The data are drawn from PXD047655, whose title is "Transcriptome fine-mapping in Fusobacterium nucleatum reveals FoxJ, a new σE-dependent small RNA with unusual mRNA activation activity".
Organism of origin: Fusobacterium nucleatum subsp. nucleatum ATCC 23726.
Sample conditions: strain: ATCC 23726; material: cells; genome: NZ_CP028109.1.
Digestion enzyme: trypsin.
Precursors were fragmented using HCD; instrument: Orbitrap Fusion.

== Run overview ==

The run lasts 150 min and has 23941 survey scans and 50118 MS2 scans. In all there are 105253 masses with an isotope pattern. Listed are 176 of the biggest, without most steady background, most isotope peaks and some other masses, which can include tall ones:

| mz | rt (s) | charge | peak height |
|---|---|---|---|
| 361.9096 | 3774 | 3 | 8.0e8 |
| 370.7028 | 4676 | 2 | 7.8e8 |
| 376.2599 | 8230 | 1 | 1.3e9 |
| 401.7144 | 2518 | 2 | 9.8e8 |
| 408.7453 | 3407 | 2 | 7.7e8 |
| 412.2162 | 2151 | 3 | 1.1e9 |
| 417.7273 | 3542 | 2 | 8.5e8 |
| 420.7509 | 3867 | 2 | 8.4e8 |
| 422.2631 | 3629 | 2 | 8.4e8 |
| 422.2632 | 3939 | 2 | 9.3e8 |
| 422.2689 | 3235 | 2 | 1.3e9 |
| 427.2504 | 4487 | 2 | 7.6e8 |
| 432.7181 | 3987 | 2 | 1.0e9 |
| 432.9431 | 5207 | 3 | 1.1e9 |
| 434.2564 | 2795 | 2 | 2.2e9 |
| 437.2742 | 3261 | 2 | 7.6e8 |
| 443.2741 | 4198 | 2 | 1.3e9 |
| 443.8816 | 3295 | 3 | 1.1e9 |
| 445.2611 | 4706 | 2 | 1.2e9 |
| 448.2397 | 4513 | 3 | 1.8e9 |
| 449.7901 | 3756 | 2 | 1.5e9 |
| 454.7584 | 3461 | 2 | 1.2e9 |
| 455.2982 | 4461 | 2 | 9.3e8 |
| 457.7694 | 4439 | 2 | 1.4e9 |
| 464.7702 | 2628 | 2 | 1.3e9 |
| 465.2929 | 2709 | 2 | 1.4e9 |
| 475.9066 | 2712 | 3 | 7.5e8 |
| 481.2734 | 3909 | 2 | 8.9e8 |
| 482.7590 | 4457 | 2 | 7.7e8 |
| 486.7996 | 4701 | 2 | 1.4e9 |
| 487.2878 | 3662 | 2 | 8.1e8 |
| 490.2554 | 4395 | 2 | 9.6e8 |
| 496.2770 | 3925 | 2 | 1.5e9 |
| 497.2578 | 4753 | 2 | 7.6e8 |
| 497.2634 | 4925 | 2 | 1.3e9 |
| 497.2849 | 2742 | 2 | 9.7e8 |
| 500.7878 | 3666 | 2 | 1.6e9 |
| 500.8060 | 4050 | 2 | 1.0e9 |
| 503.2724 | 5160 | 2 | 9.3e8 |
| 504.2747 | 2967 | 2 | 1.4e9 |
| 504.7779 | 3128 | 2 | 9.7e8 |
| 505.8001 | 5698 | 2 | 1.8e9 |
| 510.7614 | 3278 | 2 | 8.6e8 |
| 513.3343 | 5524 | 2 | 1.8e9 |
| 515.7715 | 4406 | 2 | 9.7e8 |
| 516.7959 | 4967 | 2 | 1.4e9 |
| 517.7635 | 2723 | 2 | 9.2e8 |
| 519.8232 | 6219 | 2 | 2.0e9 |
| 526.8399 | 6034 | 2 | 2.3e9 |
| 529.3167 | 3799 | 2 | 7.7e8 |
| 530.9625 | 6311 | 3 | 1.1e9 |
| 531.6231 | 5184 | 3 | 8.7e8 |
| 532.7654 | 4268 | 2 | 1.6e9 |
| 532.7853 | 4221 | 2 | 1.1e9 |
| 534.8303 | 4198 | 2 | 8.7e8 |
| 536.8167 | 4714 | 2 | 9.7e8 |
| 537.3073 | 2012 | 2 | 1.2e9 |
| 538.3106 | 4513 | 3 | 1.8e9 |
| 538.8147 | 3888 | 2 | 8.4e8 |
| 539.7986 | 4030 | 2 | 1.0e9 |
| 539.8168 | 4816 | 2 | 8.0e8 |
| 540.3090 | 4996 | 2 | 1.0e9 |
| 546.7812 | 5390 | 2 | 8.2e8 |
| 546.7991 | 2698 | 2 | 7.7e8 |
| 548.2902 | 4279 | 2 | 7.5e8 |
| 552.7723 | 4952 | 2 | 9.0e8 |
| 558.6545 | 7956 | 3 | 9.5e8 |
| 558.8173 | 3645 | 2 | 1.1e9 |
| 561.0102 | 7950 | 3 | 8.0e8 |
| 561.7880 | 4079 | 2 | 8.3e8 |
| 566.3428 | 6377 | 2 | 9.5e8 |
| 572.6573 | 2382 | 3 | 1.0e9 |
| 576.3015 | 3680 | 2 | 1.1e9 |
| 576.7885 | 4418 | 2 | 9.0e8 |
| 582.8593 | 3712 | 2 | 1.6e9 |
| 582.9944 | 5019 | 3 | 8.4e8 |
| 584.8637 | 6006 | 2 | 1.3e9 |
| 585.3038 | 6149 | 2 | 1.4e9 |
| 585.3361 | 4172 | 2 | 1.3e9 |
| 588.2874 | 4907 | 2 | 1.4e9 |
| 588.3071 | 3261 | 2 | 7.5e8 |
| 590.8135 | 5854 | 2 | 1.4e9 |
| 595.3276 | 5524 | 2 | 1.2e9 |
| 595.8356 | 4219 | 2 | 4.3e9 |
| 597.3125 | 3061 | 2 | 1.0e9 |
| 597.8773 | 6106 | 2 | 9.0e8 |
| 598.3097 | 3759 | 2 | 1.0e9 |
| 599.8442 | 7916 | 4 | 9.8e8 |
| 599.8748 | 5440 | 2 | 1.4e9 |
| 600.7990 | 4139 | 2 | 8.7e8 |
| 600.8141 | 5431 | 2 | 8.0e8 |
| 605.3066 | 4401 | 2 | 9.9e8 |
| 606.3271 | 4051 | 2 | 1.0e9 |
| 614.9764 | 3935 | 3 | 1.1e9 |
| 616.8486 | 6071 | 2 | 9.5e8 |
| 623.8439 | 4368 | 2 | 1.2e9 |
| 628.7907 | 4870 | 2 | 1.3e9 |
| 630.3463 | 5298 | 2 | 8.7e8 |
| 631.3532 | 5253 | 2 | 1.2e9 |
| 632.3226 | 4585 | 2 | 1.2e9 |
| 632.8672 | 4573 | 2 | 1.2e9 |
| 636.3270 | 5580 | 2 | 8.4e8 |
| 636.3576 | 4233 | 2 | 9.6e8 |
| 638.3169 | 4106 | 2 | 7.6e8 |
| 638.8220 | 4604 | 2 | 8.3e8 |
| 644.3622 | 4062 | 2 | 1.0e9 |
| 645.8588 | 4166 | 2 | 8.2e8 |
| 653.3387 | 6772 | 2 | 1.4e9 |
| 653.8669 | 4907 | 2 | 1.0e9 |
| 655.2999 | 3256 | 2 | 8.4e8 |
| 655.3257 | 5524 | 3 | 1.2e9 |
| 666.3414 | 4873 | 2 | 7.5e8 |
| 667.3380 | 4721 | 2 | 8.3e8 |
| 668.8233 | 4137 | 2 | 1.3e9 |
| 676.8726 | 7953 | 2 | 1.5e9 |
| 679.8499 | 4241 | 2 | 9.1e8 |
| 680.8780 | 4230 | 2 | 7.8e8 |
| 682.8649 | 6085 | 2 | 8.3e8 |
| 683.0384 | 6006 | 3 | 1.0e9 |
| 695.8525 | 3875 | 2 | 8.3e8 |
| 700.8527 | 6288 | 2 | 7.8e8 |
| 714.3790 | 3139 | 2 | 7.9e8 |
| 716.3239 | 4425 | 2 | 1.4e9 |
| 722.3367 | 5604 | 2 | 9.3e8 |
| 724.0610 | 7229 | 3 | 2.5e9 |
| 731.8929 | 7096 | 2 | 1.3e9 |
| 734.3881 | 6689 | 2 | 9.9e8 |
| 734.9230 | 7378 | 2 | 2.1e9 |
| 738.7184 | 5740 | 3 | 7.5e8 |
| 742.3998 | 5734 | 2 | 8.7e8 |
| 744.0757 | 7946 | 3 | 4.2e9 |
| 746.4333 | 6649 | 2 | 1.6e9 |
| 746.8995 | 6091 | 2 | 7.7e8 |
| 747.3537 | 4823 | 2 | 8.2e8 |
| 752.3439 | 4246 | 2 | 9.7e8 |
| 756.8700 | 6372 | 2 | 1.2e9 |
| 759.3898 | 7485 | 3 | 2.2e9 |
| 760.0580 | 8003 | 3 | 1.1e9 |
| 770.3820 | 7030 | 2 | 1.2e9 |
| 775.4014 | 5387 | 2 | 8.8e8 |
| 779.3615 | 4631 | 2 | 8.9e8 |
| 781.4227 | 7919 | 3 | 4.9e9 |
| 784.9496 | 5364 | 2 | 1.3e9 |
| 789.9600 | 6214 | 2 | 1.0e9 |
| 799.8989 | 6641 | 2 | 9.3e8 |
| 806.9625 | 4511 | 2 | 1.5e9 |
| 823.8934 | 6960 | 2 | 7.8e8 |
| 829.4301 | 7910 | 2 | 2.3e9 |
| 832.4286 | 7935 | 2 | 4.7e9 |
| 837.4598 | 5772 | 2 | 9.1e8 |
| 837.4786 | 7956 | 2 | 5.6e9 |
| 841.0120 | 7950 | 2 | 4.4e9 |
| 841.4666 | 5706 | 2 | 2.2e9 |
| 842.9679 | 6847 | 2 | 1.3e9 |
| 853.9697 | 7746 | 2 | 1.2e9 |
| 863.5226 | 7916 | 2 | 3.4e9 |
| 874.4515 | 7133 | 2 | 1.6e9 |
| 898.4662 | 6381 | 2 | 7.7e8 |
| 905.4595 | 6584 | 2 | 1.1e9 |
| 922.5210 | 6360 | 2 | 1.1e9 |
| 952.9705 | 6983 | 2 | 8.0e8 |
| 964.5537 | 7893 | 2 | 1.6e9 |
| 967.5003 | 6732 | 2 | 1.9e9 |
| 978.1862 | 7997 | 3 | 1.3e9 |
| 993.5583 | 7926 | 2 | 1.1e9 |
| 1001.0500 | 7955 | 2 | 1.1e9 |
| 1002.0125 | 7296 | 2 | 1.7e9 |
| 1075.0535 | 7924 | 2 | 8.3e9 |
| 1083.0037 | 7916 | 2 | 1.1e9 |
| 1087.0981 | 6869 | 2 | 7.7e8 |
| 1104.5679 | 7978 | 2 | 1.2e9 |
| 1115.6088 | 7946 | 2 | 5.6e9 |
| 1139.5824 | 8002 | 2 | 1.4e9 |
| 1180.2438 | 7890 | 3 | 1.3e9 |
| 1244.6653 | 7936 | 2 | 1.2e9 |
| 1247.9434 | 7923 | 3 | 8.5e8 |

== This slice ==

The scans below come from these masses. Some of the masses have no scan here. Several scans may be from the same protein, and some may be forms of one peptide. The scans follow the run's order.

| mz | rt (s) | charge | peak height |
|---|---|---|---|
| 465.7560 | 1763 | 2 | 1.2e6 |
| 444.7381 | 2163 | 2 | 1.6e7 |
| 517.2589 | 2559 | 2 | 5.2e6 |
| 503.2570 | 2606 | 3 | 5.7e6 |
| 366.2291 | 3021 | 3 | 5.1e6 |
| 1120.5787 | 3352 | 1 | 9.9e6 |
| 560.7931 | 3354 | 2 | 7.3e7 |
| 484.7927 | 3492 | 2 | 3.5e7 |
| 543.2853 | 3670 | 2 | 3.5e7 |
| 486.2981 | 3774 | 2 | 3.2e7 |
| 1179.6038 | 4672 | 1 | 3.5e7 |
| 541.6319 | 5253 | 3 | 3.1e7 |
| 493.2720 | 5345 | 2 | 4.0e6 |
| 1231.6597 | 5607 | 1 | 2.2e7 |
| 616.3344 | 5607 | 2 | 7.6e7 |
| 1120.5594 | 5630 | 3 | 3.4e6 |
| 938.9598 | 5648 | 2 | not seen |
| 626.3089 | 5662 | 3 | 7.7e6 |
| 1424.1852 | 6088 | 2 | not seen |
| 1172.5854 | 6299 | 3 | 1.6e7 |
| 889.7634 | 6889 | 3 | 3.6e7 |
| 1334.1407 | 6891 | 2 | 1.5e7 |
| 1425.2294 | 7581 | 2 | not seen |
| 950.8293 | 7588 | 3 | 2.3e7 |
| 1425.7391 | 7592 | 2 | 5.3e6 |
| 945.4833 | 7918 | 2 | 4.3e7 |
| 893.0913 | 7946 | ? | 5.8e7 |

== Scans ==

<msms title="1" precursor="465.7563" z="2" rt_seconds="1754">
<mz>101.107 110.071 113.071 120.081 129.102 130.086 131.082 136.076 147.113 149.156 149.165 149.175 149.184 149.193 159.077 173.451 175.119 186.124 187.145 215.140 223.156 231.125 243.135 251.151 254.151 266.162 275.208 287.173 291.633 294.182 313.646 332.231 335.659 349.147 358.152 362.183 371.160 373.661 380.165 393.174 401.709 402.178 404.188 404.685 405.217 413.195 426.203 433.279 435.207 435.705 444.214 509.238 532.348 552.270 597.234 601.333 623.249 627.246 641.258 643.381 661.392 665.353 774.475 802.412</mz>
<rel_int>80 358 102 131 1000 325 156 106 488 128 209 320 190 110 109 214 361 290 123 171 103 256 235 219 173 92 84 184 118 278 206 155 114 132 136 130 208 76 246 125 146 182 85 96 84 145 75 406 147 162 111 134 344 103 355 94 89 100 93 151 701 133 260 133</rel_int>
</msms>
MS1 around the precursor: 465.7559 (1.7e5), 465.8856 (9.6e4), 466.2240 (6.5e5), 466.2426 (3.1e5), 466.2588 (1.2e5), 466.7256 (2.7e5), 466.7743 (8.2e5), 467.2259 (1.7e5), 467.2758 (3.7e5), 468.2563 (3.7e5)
Assignment: KHLEEFK, probability 98%
Protein: Ribosome-binding ATPase YchF (ychF, D5RB30)
Explained peaks: 147.113: y1; 294.182: y2; 552.270: y4; 665.353: y5; 802.412: y6; 401.709: y6^2; 266.162: b2; 129.102: y1-H2O; 130.086: y1-NH3; 405.217: y3-H2O; 101.107: a1; 110.071: imm H; 120.081: imm F

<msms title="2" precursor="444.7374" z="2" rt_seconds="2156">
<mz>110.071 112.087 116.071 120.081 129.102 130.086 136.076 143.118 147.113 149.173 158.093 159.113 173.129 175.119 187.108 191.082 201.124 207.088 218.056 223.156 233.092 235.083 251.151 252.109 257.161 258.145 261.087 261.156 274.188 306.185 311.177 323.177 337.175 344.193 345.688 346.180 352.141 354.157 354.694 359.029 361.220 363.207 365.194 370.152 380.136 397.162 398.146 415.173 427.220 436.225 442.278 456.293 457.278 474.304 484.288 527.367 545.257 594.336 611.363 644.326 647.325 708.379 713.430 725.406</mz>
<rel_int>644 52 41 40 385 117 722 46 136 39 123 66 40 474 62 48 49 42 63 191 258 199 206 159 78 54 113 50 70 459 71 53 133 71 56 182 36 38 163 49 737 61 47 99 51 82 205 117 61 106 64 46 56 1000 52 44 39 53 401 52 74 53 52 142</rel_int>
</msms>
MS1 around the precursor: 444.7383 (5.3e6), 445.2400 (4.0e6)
Assignment: YNHLSVR, probability 99%
Protein: tRNA (guanine-N(1)-)-methyltransferase C-terminal domain-containing protein (HMPREF0397_2116, D5RFY1)
Explained peaks: 175.119: y1; 274.188: y2; 361.220: y3; 474.304: y4; 611.363: y5; 306.185: y5^2; 725.406: y6; 363.207: y6^2; 415.173: b3; 158.093: y1-NH3; 257.161: y2-NH3; 344.193: y3-NH3; 456.293: y4-H2O; 457.278: y4-NH3; 594.336: y5-NH3; 708.379: y6-NH3; 354.694: y6-NH3^2; 261.087: b2-NH3; 397.162: b3-H2O; 398.146: b3-NH3; 436.225: p-NH3^2; 159.113: internal SV-CO; 173.129: internal LS-CO; 187.108: internal SV; 201.124: internal LS; 223.156: internal HL-CO; 251.151: internal HL; 252.109: internal NH; 365.194: internal NHL; 110.071: imm H; 112.087: imm R-NH3; 136.076: imm Y

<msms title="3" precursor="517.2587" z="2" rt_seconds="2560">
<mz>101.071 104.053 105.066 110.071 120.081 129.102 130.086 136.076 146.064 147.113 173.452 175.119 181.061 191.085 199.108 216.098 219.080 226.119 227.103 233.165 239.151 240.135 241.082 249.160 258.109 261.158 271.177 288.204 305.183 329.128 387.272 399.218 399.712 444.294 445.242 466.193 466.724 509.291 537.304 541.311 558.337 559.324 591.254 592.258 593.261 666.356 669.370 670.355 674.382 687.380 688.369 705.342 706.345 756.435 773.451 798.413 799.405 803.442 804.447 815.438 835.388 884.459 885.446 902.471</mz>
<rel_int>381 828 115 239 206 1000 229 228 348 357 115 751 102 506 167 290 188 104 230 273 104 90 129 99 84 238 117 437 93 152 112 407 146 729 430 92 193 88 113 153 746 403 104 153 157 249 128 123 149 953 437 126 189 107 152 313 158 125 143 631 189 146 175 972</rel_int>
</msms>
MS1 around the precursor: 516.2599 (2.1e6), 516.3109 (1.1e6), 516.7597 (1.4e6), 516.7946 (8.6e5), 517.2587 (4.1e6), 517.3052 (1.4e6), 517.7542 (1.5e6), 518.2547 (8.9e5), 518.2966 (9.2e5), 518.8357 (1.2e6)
Assignment: MSQENGVLR, probability 99%
Protein: Ribosome-binding ATPase YchF (ychF, D5RB30)
Explained peaks: 175.119: y1; 288.204: y2; 387.272: y3; 444.294: y4; 558.337: y5; 687.380: y6; 815.438: y7; 902.471: y8; 219.080: b2; 271.177: y2-NH3; 541.311: y5-NH3; 669.370: y6-H2O; 670.355: y6-NH3; 798.413: y7-NH3; 399.218: y7-H2O^2; 399.712: y7-NH3^2; 884.459: y8-H2O; 885.446: y8-NH3; 329.128: b3-H2O; 191.085: a2; 216.098: internal SQ; 258.109: internal QE; 101.071: imm Q; 104.053: imm M

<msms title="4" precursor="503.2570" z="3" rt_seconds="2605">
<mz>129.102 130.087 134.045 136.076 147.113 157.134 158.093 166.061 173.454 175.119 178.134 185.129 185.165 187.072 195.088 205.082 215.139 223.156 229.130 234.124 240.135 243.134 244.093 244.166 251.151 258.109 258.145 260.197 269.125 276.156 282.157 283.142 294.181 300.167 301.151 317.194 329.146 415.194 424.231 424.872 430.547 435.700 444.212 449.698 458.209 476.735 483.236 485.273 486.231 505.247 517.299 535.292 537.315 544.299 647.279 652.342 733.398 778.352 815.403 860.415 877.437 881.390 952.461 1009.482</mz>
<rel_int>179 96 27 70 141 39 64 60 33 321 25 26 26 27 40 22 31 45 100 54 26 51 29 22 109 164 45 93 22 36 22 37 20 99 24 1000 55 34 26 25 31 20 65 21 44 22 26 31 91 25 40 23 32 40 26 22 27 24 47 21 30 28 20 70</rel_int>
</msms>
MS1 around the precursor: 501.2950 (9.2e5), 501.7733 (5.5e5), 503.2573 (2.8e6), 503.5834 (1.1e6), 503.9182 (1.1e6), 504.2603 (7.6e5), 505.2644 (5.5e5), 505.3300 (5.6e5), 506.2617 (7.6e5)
Assignment: IANTVGHYDAYRK, probability 90%
Protein: Site-specific DNA-methyltransferase (adenine-specific) (dam, D5REZ5)
Explained peaks: 147.113: y1; 537.315: y4; 652.342: y5; 815.403: y6; 952.461: y7; 476.735: y7^2; 1009.482: y8; 505.247: y8^2; 185.129: b2; 486.231: b9^2; 129.102: y1-H2O; 130.087: y1-NH3; 157.134: a2; 136.076: imm Y

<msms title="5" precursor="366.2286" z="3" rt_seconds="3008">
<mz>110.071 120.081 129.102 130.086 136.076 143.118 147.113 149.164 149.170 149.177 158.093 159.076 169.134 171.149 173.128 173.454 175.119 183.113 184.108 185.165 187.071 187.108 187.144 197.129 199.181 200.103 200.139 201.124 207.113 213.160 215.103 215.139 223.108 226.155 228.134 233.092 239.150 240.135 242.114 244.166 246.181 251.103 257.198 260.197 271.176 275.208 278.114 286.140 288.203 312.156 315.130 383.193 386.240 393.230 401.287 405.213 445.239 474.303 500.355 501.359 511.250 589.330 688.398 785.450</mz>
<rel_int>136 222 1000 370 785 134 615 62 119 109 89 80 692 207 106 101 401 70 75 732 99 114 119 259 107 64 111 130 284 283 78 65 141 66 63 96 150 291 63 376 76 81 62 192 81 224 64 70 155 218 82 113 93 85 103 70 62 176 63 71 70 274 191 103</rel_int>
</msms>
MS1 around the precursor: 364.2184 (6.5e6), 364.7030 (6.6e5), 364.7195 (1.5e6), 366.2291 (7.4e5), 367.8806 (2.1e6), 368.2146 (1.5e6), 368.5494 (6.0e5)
Assignment: LVVPVDAQKK, probability 99%
Protein: tRNA (guanine-N(1)-)-methyltransferase C-terminal domain-containing protein (HMPREF0397_2116, D5RFY1)
Explained peaks: 147.113: y1; 275.208: y2; 474.303: y4; 589.330: y5; 688.398: y6; 785.450: y7; 393.230: y7^2; 213.160: b2; 129.102: y1-H2O; 130.086: y1-NH3; 257.198: y2-H2O; 386.240: y3-NH3; 185.165: a2; 286.140: internal VDA; 312.156: internal PVD; 315.130: internal DAQ; 383.193: internal PVDA; 511.250: internal PVDAQ

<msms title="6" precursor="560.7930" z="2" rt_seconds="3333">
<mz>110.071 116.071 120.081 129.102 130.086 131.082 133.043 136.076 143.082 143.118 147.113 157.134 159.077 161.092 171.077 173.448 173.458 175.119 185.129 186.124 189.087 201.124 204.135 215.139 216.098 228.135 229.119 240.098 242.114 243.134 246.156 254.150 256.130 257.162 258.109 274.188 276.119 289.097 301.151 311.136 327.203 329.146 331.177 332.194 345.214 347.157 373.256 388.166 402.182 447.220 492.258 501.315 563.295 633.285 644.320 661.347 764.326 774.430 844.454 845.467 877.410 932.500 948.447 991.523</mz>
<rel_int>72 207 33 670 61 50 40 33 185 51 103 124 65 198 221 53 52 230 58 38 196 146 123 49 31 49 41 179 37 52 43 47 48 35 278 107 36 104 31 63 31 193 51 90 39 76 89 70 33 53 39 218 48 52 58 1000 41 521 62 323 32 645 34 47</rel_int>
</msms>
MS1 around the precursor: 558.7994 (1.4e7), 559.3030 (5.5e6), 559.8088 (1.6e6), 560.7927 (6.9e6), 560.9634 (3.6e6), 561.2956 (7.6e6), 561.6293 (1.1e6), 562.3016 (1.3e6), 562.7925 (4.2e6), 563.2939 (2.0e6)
Assignment: STSAIC[Carbamidomethyl]QVVR, probability 99%
Protein: Ribosome-binding ATPase YchF (ychF, D5RB30)
Explained peaks: 175.119: y1; 274.188: y2; 373.256: y3; 501.315: y4; 661.347: y5; 331.177: y5^2; 774.430: y6; 845.467: y7; 932.500: y8; 189.087: b2; 276.119: b3; 347.157: b4; 257.162: y2-NH3; 644.320: y5-NH3; 171.077: b2-H2O; 258.109: b3-H2O; 329.146: b4-H2O; 161.092: a2; 131.082: internal SA-CO; 157.134: internal AI-CO; 159.077: internal SA; 185.129: internal AI; 228.135: internal QV; 289.097: internal C[Carbamidomethyl]Q; 327.203: internal QVV; 388.166: internal C[Carbamidomethyl]QV; 402.182: internal IC[Carbamidomethyl]Q; 133.043: imm C(cam)

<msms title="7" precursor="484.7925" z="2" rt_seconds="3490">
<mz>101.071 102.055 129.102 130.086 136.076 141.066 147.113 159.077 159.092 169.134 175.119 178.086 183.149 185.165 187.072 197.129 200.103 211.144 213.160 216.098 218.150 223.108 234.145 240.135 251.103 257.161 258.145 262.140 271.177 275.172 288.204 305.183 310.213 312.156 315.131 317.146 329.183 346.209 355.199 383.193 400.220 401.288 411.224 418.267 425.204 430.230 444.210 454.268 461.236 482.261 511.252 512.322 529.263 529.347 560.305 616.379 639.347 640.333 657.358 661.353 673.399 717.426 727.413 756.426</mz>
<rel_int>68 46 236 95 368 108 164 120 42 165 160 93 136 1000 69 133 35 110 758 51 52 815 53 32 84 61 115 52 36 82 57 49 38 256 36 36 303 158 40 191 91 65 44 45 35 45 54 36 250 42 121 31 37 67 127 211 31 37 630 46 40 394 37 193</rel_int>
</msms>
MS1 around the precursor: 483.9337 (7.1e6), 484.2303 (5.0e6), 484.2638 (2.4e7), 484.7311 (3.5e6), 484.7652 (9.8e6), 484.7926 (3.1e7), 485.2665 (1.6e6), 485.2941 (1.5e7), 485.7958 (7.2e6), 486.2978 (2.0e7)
Against scan 5, this peptide measures about 128.09 Da lighter. The peaks in common include that scan's b2 and y1. Moved by the same mass, divided by the ion's charge: scan 5's y4 to 346.209 (y3 here), y5 to 461.236 (y4 here), y6 to 560.305 (y5 here), y7 to 657.358 (y6 here), y7^2 to 329.183 (y6^2 here).
Assignment: LVVPVDAQK, probability 99%
Protein: tRNA (guanine-N(1)-)-methyltransferase C-terminal domain-containing protein (HMPREF0397_2116, D5RFY1)
Explained peaks: 147.113: y1; 275.172: y2; 346.209: y3; 461.236: y4; 560.305: y5; 657.358: y6; 329.183: y6^2; 756.426: y7; 213.160: b2; 129.102: y1-H2O; 130.086: y1-NH3; 257.161: y2-H2O; 258.145: y2-NH3; 444.210: y4-NH3; 639.347: y6-H2O; 640.333: y6-NH3; 185.165: a2; 159.077: internal DA-CO; 169.134: internal VP-CO; 187.072: internal DA; 197.129: internal VP; 200.103: internal AQ; 312.156: internal PVD; 315.131: internal DAQ; 383.193: internal PVDA; 411.224: internal VPVD; 511.252: internal PVDAQ; 101.071: imm Q

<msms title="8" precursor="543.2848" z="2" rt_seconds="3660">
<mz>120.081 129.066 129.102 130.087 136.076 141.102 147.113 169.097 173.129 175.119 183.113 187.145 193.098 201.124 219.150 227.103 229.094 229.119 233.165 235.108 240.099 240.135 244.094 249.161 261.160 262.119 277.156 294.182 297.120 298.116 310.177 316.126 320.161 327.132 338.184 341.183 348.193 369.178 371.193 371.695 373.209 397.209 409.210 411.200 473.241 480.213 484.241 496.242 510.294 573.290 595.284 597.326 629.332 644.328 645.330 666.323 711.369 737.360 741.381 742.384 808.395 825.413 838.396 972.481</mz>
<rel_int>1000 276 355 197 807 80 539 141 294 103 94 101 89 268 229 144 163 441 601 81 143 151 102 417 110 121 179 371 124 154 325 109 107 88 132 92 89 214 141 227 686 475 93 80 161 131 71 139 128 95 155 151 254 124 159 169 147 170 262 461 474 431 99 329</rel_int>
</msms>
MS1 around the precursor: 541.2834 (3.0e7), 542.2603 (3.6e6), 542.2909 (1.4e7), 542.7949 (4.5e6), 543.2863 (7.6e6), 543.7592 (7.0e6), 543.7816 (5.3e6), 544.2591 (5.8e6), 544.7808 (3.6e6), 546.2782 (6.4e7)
Assignment: IFNNSISYK, probability 99%
Protein: tRNA (guanine-N(1)-)-methyltransferase C-terminal domain-containing protein (HMPREF0397_2116, D5RFY1)
Explained peaks: 147.113: y1; 310.177: y2; 397.209: y3; 510.294: y4; 597.326: y5; 711.369: y6; 825.413: y7; 972.481: y8; 261.160: b2; 129.102: y1-H2O; 130.087: y1-NH3; 233.165: a2; 298.116: internal NNS-H2O; 316.126: internal NNS; 120.081: imm F; 136.076: imm Y

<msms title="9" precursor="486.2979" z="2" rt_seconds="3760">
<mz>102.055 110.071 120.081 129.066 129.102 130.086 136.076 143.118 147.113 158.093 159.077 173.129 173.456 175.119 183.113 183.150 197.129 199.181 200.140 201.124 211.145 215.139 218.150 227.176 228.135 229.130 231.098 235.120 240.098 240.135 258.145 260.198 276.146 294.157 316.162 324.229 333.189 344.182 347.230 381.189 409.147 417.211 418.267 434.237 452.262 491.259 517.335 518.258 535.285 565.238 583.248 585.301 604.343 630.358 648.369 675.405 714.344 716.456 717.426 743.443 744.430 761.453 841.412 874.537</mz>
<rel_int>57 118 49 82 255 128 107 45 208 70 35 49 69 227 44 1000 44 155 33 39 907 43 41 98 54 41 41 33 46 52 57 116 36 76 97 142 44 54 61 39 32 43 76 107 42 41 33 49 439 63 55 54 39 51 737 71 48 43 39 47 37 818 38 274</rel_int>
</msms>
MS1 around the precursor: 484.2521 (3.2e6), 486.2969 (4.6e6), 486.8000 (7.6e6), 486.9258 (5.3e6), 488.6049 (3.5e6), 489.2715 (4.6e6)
Assignment: PLIITTSAR, probability 99%
Protein: tRNA (guanine-N(1)-)-methyltransferase C-terminal domain-containing protein (HMPREF0397_2116, D5RFY1)
Explained peaks: 175.119: y1; 333.189: y3; 434.237: y4; 535.285: y5; 648.369: y6; 761.453: y7; 874.537: y8; 211.145: b2; 324.229: b3; 158.093: y1-NH3; 229.130: y2-NH3; 316.162: y3-NH3; 417.211: y4-NH3; 518.258: y5-NH3; 630.358: y6-H2O; 743.443: y7-H2O; 744.430: y7-NH3; 183.150: a2; 159.077: internal SA; 197.129: internal IT-H2O; 199.181: internal LI-CO; 215.139: internal IT; 227.176: internal LI

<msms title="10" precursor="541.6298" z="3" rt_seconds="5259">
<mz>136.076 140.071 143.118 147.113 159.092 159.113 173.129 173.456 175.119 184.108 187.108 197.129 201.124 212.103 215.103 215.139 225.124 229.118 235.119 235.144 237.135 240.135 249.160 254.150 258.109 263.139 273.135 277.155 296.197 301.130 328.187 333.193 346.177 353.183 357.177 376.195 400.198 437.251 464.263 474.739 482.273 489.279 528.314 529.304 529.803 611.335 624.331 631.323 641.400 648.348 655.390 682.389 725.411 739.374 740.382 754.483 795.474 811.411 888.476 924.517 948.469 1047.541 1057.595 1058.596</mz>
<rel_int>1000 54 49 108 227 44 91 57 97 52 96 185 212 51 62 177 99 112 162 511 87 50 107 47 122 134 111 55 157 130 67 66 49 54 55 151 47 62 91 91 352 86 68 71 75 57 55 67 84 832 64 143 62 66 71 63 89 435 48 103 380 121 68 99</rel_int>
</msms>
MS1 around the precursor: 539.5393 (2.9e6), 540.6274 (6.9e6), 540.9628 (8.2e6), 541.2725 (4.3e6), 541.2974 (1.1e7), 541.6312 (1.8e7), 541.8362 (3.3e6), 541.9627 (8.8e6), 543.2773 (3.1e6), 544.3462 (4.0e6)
Assignment: VYLSLVHYPVYNR, probability 99%
Protein: tRNA (guanine-N(1)-)-methyltransferase C-terminal domain-containing protein (HMPREF0397_2116, D5RFY1)
Explained peaks: 175.119: y1; 648.348: y5; 811.411: y6; 948.469: y7; 474.739: y7^2; 1047.541: y8; 624.331: y10^2; 263.139: b2; 631.323: y5-NH3; 235.144: a2; 173.129: internal LS-CO; 197.129: internal PV; 201.124: internal LS; 237.135: internal VH; 249.160: internal YL-CO; 273.135: internal HY-CO; 277.155: internal YL; 301.130: internal HY; 400.198: internal VHY; 437.251: internal SLVH; 136.076: imm Y
Probably mixed in: ELGAEVVEISLPHTK, 3+, precursor 541.30. Ions: 147.113: y1; 482.273: y4; 682.389: y6; 795.474: y7; 924.517: y8

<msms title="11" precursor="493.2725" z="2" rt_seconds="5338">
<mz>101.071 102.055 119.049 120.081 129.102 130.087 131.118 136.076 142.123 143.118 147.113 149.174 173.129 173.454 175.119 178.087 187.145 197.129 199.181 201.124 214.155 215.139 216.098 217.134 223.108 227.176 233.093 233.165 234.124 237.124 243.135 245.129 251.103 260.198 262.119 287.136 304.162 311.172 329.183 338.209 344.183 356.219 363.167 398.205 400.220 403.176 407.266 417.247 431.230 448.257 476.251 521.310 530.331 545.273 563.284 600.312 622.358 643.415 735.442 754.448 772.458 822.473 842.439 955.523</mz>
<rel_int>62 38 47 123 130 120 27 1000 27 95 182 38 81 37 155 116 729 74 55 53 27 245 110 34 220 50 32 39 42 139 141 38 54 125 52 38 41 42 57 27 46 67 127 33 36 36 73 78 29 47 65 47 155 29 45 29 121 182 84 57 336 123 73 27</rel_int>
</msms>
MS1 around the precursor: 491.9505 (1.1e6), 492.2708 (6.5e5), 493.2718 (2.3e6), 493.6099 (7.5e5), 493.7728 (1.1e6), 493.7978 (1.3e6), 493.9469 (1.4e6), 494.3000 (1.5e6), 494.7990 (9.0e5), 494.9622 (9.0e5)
Assignment: YSLTNFIK, probability 99%
Protein: Site-specific DNA-methyltransferase (adenine-specific) (dam, D5REZ5)
Explained peaks: 147.113: y1; 260.198: y2; 407.266: y3; 521.310: y4; 622.358: y5; 735.442: y6; 822.473: y7; 251.103: b2; 129.102: y1-H2O; 130.087: y1-NH3; 233.093: b2-H2O; 223.108: a2; 311.172: internal LTN-H2O; 329.183: internal LTN; 363.167: internal TNF; 476.251: internal LTNF; 120.081: imm F; 136.076: imm Y
Probably mixed in: TLEILLER, 2+, precursor 493.80. Ions: 175.119: y1; 215.139: b2; 304.162: y2; 344.183: b3; 417.247: y3; 530.331: y4; 643.415: y5; 772.458: y6

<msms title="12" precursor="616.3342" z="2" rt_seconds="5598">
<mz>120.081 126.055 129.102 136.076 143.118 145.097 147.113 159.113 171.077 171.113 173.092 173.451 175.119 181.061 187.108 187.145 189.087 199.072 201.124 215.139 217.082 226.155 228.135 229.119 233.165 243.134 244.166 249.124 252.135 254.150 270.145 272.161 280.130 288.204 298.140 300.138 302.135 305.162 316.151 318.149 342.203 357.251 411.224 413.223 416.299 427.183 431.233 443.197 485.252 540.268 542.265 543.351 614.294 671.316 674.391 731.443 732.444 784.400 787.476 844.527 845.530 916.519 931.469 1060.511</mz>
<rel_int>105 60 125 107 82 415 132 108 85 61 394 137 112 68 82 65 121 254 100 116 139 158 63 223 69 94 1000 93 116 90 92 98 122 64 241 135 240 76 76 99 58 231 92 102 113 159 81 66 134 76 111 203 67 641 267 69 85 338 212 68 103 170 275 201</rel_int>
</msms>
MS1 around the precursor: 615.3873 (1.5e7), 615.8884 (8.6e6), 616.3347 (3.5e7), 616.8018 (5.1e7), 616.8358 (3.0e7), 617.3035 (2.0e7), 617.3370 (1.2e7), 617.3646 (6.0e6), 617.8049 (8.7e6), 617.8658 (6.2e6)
Assignment: ESVELMSVLPK, probability 99%
Protein: Ribosome-binding ATPase YchF (ychF, D5RB30)
Explained peaks: 147.113: y1; 244.166: y2; 357.251: y3; 543.351: y5; 674.391: y6; 787.476: y7; 916.519: y8; 217.082: b2; 316.151: b3; 129.102: y1-H2O; 226.155: y2-H2O; 199.072: b2-H2O; 298.140: b3-H2O; 427.183: b4-H2O; 540.268: b5-H2O; 189.087: a2; 300.138: internal MSV-H2O; 318.149: internal MSV; 342.203: internal VEL; 431.233: internal LMSV
Probably mixed in: TAEFIGEYFR, 2+, precursor 616.80. Ions: 173.092: b2; 175.119: y1; 302.135: b3; 485.252: y3; 614.294: y4; 671.316: y5; 784.400: y6; 931.469: y7; 1060.511: y8

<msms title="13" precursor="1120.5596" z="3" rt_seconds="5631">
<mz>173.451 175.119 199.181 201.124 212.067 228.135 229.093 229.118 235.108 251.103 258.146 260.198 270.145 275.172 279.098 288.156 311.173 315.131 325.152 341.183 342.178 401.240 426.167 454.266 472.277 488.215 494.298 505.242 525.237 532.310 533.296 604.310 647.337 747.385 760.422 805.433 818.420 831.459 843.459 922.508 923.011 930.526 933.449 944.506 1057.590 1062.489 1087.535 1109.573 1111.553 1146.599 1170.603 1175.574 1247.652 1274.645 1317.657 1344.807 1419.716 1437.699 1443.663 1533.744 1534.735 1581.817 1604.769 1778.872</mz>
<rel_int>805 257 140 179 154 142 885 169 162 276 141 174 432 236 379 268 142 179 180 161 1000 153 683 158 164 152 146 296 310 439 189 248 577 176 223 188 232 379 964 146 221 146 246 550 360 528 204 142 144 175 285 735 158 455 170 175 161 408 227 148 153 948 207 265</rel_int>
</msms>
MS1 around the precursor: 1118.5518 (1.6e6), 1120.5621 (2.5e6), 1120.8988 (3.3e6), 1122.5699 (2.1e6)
Assignment: unassigned

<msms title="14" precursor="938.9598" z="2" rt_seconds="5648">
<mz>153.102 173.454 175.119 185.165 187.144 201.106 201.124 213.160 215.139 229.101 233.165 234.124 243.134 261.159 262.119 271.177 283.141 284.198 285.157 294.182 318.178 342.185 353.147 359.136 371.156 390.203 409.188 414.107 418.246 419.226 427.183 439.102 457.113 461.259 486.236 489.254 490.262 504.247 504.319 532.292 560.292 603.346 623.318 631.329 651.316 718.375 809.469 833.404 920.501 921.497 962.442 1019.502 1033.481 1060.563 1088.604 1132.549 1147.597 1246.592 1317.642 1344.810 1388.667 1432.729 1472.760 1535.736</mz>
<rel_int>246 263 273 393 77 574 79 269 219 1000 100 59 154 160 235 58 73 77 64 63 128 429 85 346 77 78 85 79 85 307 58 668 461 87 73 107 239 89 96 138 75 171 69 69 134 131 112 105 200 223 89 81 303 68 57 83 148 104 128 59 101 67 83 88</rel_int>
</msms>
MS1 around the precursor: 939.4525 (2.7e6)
Assignment: PMIFAANVAEDDLATGNK, probability 99%
Protein: Ribosome-binding ATPase YchF (ychF, D5RB30)
Explained peaks: 261.159: y2; 318.178: y3; 419.226: y4; 490.262: y5; 603.346: y6; 718.375: y7; 833.404: y8; 962.442: y9; 1033.481: y10; 1132.549: y11; 1246.592: y12; 1317.642: y13; 1388.667: y14; 1535.736: y15; 229.101: b2; 342.185: b3; 489.254: b4; 560.292: b5; 631.329: b6; 201.106: a2; 461.259: a4; 532.292: a5; 285.157: internal ANV

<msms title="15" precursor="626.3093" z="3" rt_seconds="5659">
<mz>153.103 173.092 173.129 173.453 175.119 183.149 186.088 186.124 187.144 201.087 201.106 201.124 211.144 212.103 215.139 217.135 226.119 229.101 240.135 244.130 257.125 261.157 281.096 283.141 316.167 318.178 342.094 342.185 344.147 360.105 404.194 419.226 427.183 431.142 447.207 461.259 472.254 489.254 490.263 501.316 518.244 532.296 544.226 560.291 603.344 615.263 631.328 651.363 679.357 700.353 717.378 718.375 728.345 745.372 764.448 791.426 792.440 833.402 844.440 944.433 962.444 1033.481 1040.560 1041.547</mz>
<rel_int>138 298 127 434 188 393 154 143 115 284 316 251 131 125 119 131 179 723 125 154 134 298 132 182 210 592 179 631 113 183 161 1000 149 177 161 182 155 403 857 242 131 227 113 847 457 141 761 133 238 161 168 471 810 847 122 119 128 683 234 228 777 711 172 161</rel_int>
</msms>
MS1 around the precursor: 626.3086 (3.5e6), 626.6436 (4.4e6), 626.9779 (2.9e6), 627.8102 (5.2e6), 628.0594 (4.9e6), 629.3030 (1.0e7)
The same neutral mass as scan 14, at another charge and at about the same time. Shared peaks include that scan's y3, y4, y5, y6, y7, y8, y9 and y10.
Assignment: PMIFAANVAEDDLATGNK, probability 99%
Protein: Ribosome-binding ATPase YchF (ychF, D5RB30)
Explained peaks: 261.157: y2; 318.178: y3; 419.226: y4; 490.263: y5; 603.344: y6; 718.375: y7; 833.402: y8; 962.444: y9; 1033.481: y10; 229.101: b2; 342.185: b3; 489.254: b4; 560.291: b5; 631.328: b6; 745.372: b7; 844.440: b8; 244.130: y2-NH3; 472.254: y5-H2O; 944.433: y9-H2O; 728.345: b7-NH3; 201.106: a2; 461.259: a4; 532.296: a5; 717.378: a7; 173.092: internal AT; 186.088: internal AN; 201.087: internal AE; 257.125: internal AAN; 342.094: internal EDD-H2O; 344.147: internal DDL; 360.105: internal EDD; 404.194: internal FAAN; 431.142: internal AEDD

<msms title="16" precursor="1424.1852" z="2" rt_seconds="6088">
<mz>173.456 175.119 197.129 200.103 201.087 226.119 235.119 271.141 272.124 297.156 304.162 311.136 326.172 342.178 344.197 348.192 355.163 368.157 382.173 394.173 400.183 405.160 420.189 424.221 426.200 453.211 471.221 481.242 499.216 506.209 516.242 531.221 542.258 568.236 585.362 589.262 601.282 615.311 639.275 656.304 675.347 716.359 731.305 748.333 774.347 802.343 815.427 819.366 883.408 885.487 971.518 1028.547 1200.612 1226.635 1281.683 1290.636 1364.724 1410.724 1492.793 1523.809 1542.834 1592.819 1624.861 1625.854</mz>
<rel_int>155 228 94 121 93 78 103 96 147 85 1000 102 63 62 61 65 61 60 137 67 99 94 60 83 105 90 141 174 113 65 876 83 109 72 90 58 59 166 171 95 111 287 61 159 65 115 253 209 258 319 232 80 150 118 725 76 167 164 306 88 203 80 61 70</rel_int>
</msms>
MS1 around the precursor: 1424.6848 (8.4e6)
Assignment: AGAAEAANYPFC[Carbamidomethyl]TIEPNVGVVTVPDER, probability 99%
Protein: Ribosome-binding ATPase YchF (ychF, D5RB30)
Explained peaks: 175.119: y1; 304.162: y2; 516.242: y4; 615.311: y5; 716.359: y6; 815.427: y7; 971.518: y9; 1281.683: y12; 1410.724: y13; 1523.809: y14; 1624.861: y15; 200.103: b3; 271.141: b4; 400.183: b5; 471.221: b6; 542.258: b7; 656.304: b8; 819.366: b9; 499.216: y4-NH3; 382.173: b5-H2O; 453.211: b6-H2O; 639.275: b8-NH3; 802.343: b9-NH3; 197.129: internal VP; 201.087: internal AE; 272.124: internal AAE; 405.160: internal PFC[Carbamidomethyl]; 420.189: internal AANY; 506.209: internal PFC[Carbamidomethyl]T; 748.333: internal PFC[Carbamidomethyl]TIE; 1625.854: y15 13C

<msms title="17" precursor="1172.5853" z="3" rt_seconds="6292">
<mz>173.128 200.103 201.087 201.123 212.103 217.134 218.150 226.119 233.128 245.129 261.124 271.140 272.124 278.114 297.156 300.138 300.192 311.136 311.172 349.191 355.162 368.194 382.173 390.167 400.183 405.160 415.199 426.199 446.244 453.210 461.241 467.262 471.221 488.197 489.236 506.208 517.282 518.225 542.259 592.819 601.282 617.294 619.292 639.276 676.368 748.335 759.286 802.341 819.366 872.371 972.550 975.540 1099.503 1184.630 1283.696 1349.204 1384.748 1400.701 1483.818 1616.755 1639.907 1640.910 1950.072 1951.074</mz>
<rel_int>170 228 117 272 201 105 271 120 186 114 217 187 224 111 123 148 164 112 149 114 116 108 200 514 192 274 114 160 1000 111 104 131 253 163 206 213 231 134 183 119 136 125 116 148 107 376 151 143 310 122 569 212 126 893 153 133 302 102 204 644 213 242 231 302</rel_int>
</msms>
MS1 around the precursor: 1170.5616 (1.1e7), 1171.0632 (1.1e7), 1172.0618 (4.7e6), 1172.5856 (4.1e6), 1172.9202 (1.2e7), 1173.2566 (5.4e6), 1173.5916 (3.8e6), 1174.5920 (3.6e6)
Against scan 16, the neutral mass is about 668.38 Da heavier. Recurring here: that scan's b3, b4, b5, b6, b7 and b9. Moved by the same mass: scan 16's y2 to 972.550 (y8 here), y4 to 1184.630 (y10 here), y5 to 1283.696 (y11 here), y6 to 1384.748 (y12 here), y7 to 1483.818 (y13 here).
Assignment: AGAAEAANYPFC[Carbamidomethyl]TIEPNVGVVTVPDERLNELAK, probability 90%
Protein: Ribosome-binding ATPase YchF (ychF, D5RB30)
Explained peaks: 218.150: y2; 972.550: y8; 1184.630: y10; 592.819: y10^2; 1283.696: y11; 1384.748: y12; 1483.818: y13; 1639.907: y15; 1950.072: y18; 975.540: y18^2; 1349.204: y24^2; 200.103: b3; 271.140: b4; 400.183: b5; 471.221: b6; 542.259: b7; 819.366: b9; 201.123: y2-NH3; 382.173: b5-H2O; 453.210: b6-H2O; 639.276: b8-NH3; 802.341: b9-NH3; 272.124: internal AAE; 300.192: internal VVT; 311.172: internal PNV; 368.194: internal PNVG; 405.160: internal PFC[Carbamidomethyl]; 467.262: internal PNVGV; 506.208: internal PFC[Carbamidomethyl]T; 619.292: internal PFC[Carbamidomethyl]TI; 748.335: internal PFC[Carbamidomethyl]TIE; 1640.910: y15 13C; 1951.074: y18 13C

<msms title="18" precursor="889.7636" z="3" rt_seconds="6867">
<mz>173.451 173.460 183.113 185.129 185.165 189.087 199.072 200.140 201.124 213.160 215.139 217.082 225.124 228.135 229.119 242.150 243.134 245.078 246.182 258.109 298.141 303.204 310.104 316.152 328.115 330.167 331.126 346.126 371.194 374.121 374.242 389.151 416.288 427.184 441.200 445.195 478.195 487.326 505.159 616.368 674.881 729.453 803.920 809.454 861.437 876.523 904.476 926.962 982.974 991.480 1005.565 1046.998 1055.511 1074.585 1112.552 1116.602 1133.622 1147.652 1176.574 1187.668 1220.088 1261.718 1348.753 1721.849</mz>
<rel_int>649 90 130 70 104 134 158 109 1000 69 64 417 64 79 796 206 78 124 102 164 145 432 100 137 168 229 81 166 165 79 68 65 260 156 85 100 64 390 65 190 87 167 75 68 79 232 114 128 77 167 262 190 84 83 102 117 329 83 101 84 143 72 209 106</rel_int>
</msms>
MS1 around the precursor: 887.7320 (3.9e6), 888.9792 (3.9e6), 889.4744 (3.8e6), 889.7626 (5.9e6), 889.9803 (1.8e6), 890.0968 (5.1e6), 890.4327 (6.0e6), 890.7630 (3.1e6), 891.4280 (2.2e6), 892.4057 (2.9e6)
Assignment: VESELQEMDEESKQEFLEALGVK, probability 99%
Protein: Ribosome-binding ATPase YchF (ychF, D5RB30)
Explained peaks: 246.182: y2; 303.204: y3; 416.288: y4; 487.326: y5; 616.368: y6; 729.453: y7; 876.523: y8; 1005.565: y9; 1133.622: y10; 1261.718: y11; 1348.753: y12; 674.881: y12^2; 803.920: y14^2; 861.437: y15^2; 926.962: y16^2; 991.480: y17^2; 1055.511: y18^2; 1176.574: y20^2; 1220.088: y21^2; 229.119: b2; 316.152: b3; 445.195: b4; 1116.602: y10-NH3; 982.974: y17-NH3^2; 1046.998: y18-NH3^2; 298.141: b3-H2O; 427.184: b4-H2O; 201.124: a2; 185.129: internal AL; 189.087: internal ES-CO; 199.072: internal ES-H2O; 215.139: internal EL-CO; 217.082: internal ES; 225.124: internal EL-H2O; 242.150: internal LQ; 243.134: internal EL; 245.078: internal DE; 258.109: internal QE; 328.115: internal ESE-H2O; 330.167: internal SEL; 346.126: internal ESE; 371.194: internal ELQ; 374.121: internal DEE; 389.151: internal QEM; 505.159: internal EMDE

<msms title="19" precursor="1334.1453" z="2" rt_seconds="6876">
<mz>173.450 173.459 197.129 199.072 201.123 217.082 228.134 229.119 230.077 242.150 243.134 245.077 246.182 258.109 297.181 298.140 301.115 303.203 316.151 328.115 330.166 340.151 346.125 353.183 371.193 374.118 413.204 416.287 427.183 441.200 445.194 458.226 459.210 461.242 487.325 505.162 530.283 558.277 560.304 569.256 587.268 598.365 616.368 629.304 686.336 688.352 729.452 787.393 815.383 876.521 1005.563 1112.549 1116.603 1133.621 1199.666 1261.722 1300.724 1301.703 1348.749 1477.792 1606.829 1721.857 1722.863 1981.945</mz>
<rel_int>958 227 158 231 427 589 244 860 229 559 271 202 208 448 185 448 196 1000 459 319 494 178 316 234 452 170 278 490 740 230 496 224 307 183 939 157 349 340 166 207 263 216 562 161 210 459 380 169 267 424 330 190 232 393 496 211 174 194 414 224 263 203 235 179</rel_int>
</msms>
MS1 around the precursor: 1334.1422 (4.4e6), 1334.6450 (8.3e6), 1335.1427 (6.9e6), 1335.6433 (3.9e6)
The same neutral mass as scan 18, at another charge and at about the same time. Shared peaks include that scan's y5, y6, y7, y8, y9, y10, y11 and y12.
Assignment: VESELQEMDEESKQEFLEALGVK, probability 99%
Protein: Ribosome-binding ATPase YchF (ychF, D5RB30)
Explained peaks: 246.182: y2; 303.203: y3; 416.287: y4; 487.325: y5; 616.368: y6; 729.452: y7; 876.521: y8; 1005.563: y9; 1133.621: y10; 1261.722: y11; 1348.749: y12; 1477.792: y13; 1606.829: y14; 1721.857: y15; 1981.945: y17; 229.119: b2; 316.151: b3; 445.194: b4; 558.277: b5; 686.336: b6; 815.383: b7; 1116.603: y10-NH3; 298.140: b3-H2O; 427.183: b4-H2O; 201.123: a2; 530.283: a5; 199.072: internal ES-H2O; 217.082: internal ES; 242.150: internal LQ; 243.134: internal EL; 245.077: internal DE; 258.109: internal QE; 328.115: internal ESE-H2O; 330.166: internal SEL; 346.125: internal ESE; 353.183: internal ELQ-H2O; 371.193: internal ELQ; 374.118: internal DEE; 458.226: internal SELQ; 459.210: internal ESEL; 461.242: internal FLEA; 505.162: internal EMDE; 1722.863: y15 13C

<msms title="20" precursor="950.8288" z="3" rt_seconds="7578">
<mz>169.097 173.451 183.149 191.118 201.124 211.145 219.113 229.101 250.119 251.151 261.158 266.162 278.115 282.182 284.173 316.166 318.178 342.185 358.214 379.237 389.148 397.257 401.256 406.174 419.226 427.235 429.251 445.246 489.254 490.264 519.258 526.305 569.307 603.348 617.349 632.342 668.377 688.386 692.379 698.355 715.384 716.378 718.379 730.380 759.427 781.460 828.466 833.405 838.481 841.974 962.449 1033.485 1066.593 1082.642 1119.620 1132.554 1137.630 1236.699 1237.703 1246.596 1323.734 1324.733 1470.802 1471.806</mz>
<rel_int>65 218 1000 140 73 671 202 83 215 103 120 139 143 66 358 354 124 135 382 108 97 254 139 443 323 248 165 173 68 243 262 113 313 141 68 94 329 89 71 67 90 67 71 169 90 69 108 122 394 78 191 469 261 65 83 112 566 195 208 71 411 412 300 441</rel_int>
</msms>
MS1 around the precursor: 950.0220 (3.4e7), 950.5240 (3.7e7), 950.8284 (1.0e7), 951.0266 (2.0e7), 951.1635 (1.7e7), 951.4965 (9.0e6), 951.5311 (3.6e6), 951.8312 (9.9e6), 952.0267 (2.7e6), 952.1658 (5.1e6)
Against scan 15, the neutral mass is about 973.56 Da heavier. Recurring here: scan 15's y3, y4, y5, y6, y7, y8, y9 and y10.
Assignment: NYQLLTLKPMIFAANVAEDDLATGNK, probability 99%
Protein: Ribosome-binding ATPase YchF (ychF, D5RB30)
Explained peaks: 261.158: y2; 318.178: y3; 419.226: y4; 490.264: y5; 603.348: y6; 718.379: y7; 833.405: y8; 962.449: y9; 1033.485: y10; 1132.554: y11; 1246.596: y12; 278.115: b2; 406.174: b3; 519.258: b4; 632.342: b5; 389.148: b3-NH3; 715.384: b6-H2O; 828.466: b7-H2O; 250.119: a2; 342.185: internal PMI; 489.254: internal PMIF
Probably mixed in: FAPIFSVADLGIVGDLHK, 2+, precursor 950.02. Ions: 219.113: b2; 284.173: y2; 316.166: b3; 397.257: y3; 429.251: b4; 569.307: y5; 668.377: y6; 781.460: y7; 838.481: y8; 1066.593: y10; 1137.630: y11; 1236.699: y12; 1323.734: y13; 1470.802: y14

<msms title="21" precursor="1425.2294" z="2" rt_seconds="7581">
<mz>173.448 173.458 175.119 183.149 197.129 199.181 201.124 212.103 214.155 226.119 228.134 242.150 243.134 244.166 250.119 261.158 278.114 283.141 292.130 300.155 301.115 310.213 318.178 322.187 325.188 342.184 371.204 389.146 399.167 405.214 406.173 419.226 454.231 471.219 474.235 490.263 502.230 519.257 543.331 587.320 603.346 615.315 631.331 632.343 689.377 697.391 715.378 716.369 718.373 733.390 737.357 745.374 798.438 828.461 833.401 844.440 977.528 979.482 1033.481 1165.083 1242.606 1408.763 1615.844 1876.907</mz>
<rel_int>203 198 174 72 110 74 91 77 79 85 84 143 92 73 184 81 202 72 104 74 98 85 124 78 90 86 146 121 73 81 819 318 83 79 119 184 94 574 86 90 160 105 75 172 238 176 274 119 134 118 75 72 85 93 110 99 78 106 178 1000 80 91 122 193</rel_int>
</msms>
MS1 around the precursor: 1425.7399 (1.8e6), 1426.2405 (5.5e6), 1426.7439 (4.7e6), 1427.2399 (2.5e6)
Assignment: no peptide assigned

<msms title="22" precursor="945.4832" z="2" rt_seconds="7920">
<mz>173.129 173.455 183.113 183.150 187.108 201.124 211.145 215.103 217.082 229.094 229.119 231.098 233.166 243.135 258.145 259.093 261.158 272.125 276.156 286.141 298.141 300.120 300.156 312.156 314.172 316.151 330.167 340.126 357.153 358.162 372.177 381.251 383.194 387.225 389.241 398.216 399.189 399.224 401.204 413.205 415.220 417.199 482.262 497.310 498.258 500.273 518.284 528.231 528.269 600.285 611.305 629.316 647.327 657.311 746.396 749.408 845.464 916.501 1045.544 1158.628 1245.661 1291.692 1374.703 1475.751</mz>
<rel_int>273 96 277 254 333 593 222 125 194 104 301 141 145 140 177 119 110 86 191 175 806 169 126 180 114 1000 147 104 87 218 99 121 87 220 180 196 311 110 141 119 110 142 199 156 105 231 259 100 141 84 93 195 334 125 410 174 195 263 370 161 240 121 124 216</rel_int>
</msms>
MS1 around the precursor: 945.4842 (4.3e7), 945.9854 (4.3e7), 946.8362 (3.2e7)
Assignment: VTDVTESIEAVVEEIEK, probability 99%
Protein: tRNA (guanine-N(1)-)-methyltransferase C-terminal domain-containing protein (HMPREF0397_2116, D5RFY1)
Explained peaks: 276.156: y2; 389.241: y3; 518.284: y4; 647.327: y5; 746.396: y6; 845.464: y7; 916.501: y8; 1045.544: y9; 1158.628: y10; 1245.661: y11; 1374.703: y12; 1475.751: y13; 201.124: b2; 316.151: b3; 415.220: b4; 258.145: y2-H2O; 500.273: y4-H2O; 629.316: y5-H2O; 183.113: b2-H2O; 298.141: b3-H2O; 498.258: b5-H2O; 173.129: a2; 387.225: a4; 187.108: internal DV-CO; 215.103: internal DV; 217.082: internal TD; 229.119: internal VE; 231.098: internal TE; 243.135: internal IE; 259.093: internal EE; 300.156: internal EAV; 312.156: internal VTE-H2O; 314.172: internal IEA; 330.167: internal VTE; 358.162: internal VEE; 372.177: internal EEI; 399.224: internal EAVV; 401.204: internal SIEA; 417.199: internal TDVT

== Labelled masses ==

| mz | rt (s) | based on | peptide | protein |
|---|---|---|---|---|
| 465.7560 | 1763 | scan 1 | KHLEEFK | ychF |
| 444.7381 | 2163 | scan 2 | YNHLSVR | tRNA (guanine-N(1)-)-methyltransferase C-terminal domain-containing protein (D5RFY1) |
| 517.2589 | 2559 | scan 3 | MSQENGVLR | ychF |
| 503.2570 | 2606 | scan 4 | IANTVGHYDAYRK | dam |
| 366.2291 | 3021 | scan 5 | LVVPVDAQKK | tRNA (guanine-N(1)-)-methyltransferase C-terminal domain-containing protein (D5RFY1) |
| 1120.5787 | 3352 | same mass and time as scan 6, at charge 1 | STSAIC[Carbamidomethyl]QVVR | ychF |
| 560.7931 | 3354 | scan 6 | STSAIC[Carbamidomethyl]QVVR | ychF |
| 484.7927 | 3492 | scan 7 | LVVPVDAQK | tRNA (guanine-N(1)-)-methyltransferase C-terminal domain-containing protein (D5RFY1) |
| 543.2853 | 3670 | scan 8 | IFNNSISYK | tRNA (guanine-N(1)-)-methyltransferase C-terminal domain-containing protein (D5RFY1) |
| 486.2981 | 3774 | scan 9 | PLIITTSAR | tRNA (guanine-N(1)-)-methyltransferase C-terminal domain-containing protein (D5RFY1) |
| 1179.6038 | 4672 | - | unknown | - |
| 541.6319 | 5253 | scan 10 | VYLSLVHYPVYNR | tRNA (guanine-N(1)-)-methyltransferase C-terminal domain-containing protein (D5RFY1) |
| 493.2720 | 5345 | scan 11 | YSLTNFIK | dam |
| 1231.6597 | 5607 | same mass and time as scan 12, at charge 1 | ESVELMSVLPK | ychF |
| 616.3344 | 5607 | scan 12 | ESVELMSVLPK | ychF |
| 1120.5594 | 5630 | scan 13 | unknown | - |
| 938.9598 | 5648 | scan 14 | PMIFAANVAEDDLATGNK | ychF |
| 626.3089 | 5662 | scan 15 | PMIFAANVAEDDLATGNK | ychF |
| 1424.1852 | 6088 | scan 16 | AGAAEAANYPFC[Carbamidomethyl]TIEPNVGVVTVPDER | ychF |
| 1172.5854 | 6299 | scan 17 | AGAAEAANYPFC[Carbamidomethyl]TIEPNVGVVTVPDERLNELAK | ychF |
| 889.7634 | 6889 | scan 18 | VESELQEMDEESKQEFLEALGVK | ychF |
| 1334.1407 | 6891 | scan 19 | VESELQEMDEESKQEFLEALGVK | ychF |
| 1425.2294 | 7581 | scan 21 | unknown | - |
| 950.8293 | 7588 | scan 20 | NYQLLTLKPMIFAANVAEDDLATGNK | ychF |
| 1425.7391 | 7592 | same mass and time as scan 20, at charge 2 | NYQLLTLKPMIFAANVAEDDLATGNK | ychF |
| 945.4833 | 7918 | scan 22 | VTDVTESIEAVVEEIEK | tRNA (guanine-N(1)-)-methyltransferase C-terminal domain-containing protein (D5RFY1) |
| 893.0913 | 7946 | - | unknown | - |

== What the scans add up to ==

- Scans 1, 3, 6, 12, 14, 15, 16, 17, 18, 19 and 20: 9 peptides of Ribosome-binding ATPase YchF (ychF, D5RB30). These scans cover residues 24-56, 96-105, 157-167, 170-176, 193-218, 241-263 and 336-344 of its 364 residues.
- Scans 2, 5, 7, 8, 9, 10 and 22: 7 peptides of tRNA (guanine-N(1)-)-methyltransferase C-terminal domain-containing protein (HMPREF0397_2116, D5RFY1). These scans cover residues 5-17, 48-57, 84-100, 106-123 and 167-173 of its 187 residues.
- Scans 4 and 11: 2 peptides of Site-specific DNA-methyltransferase (adenine-specific) (dam, D5REZ5). These scans cover residues 42-49 and 178-190 of its 670 residues.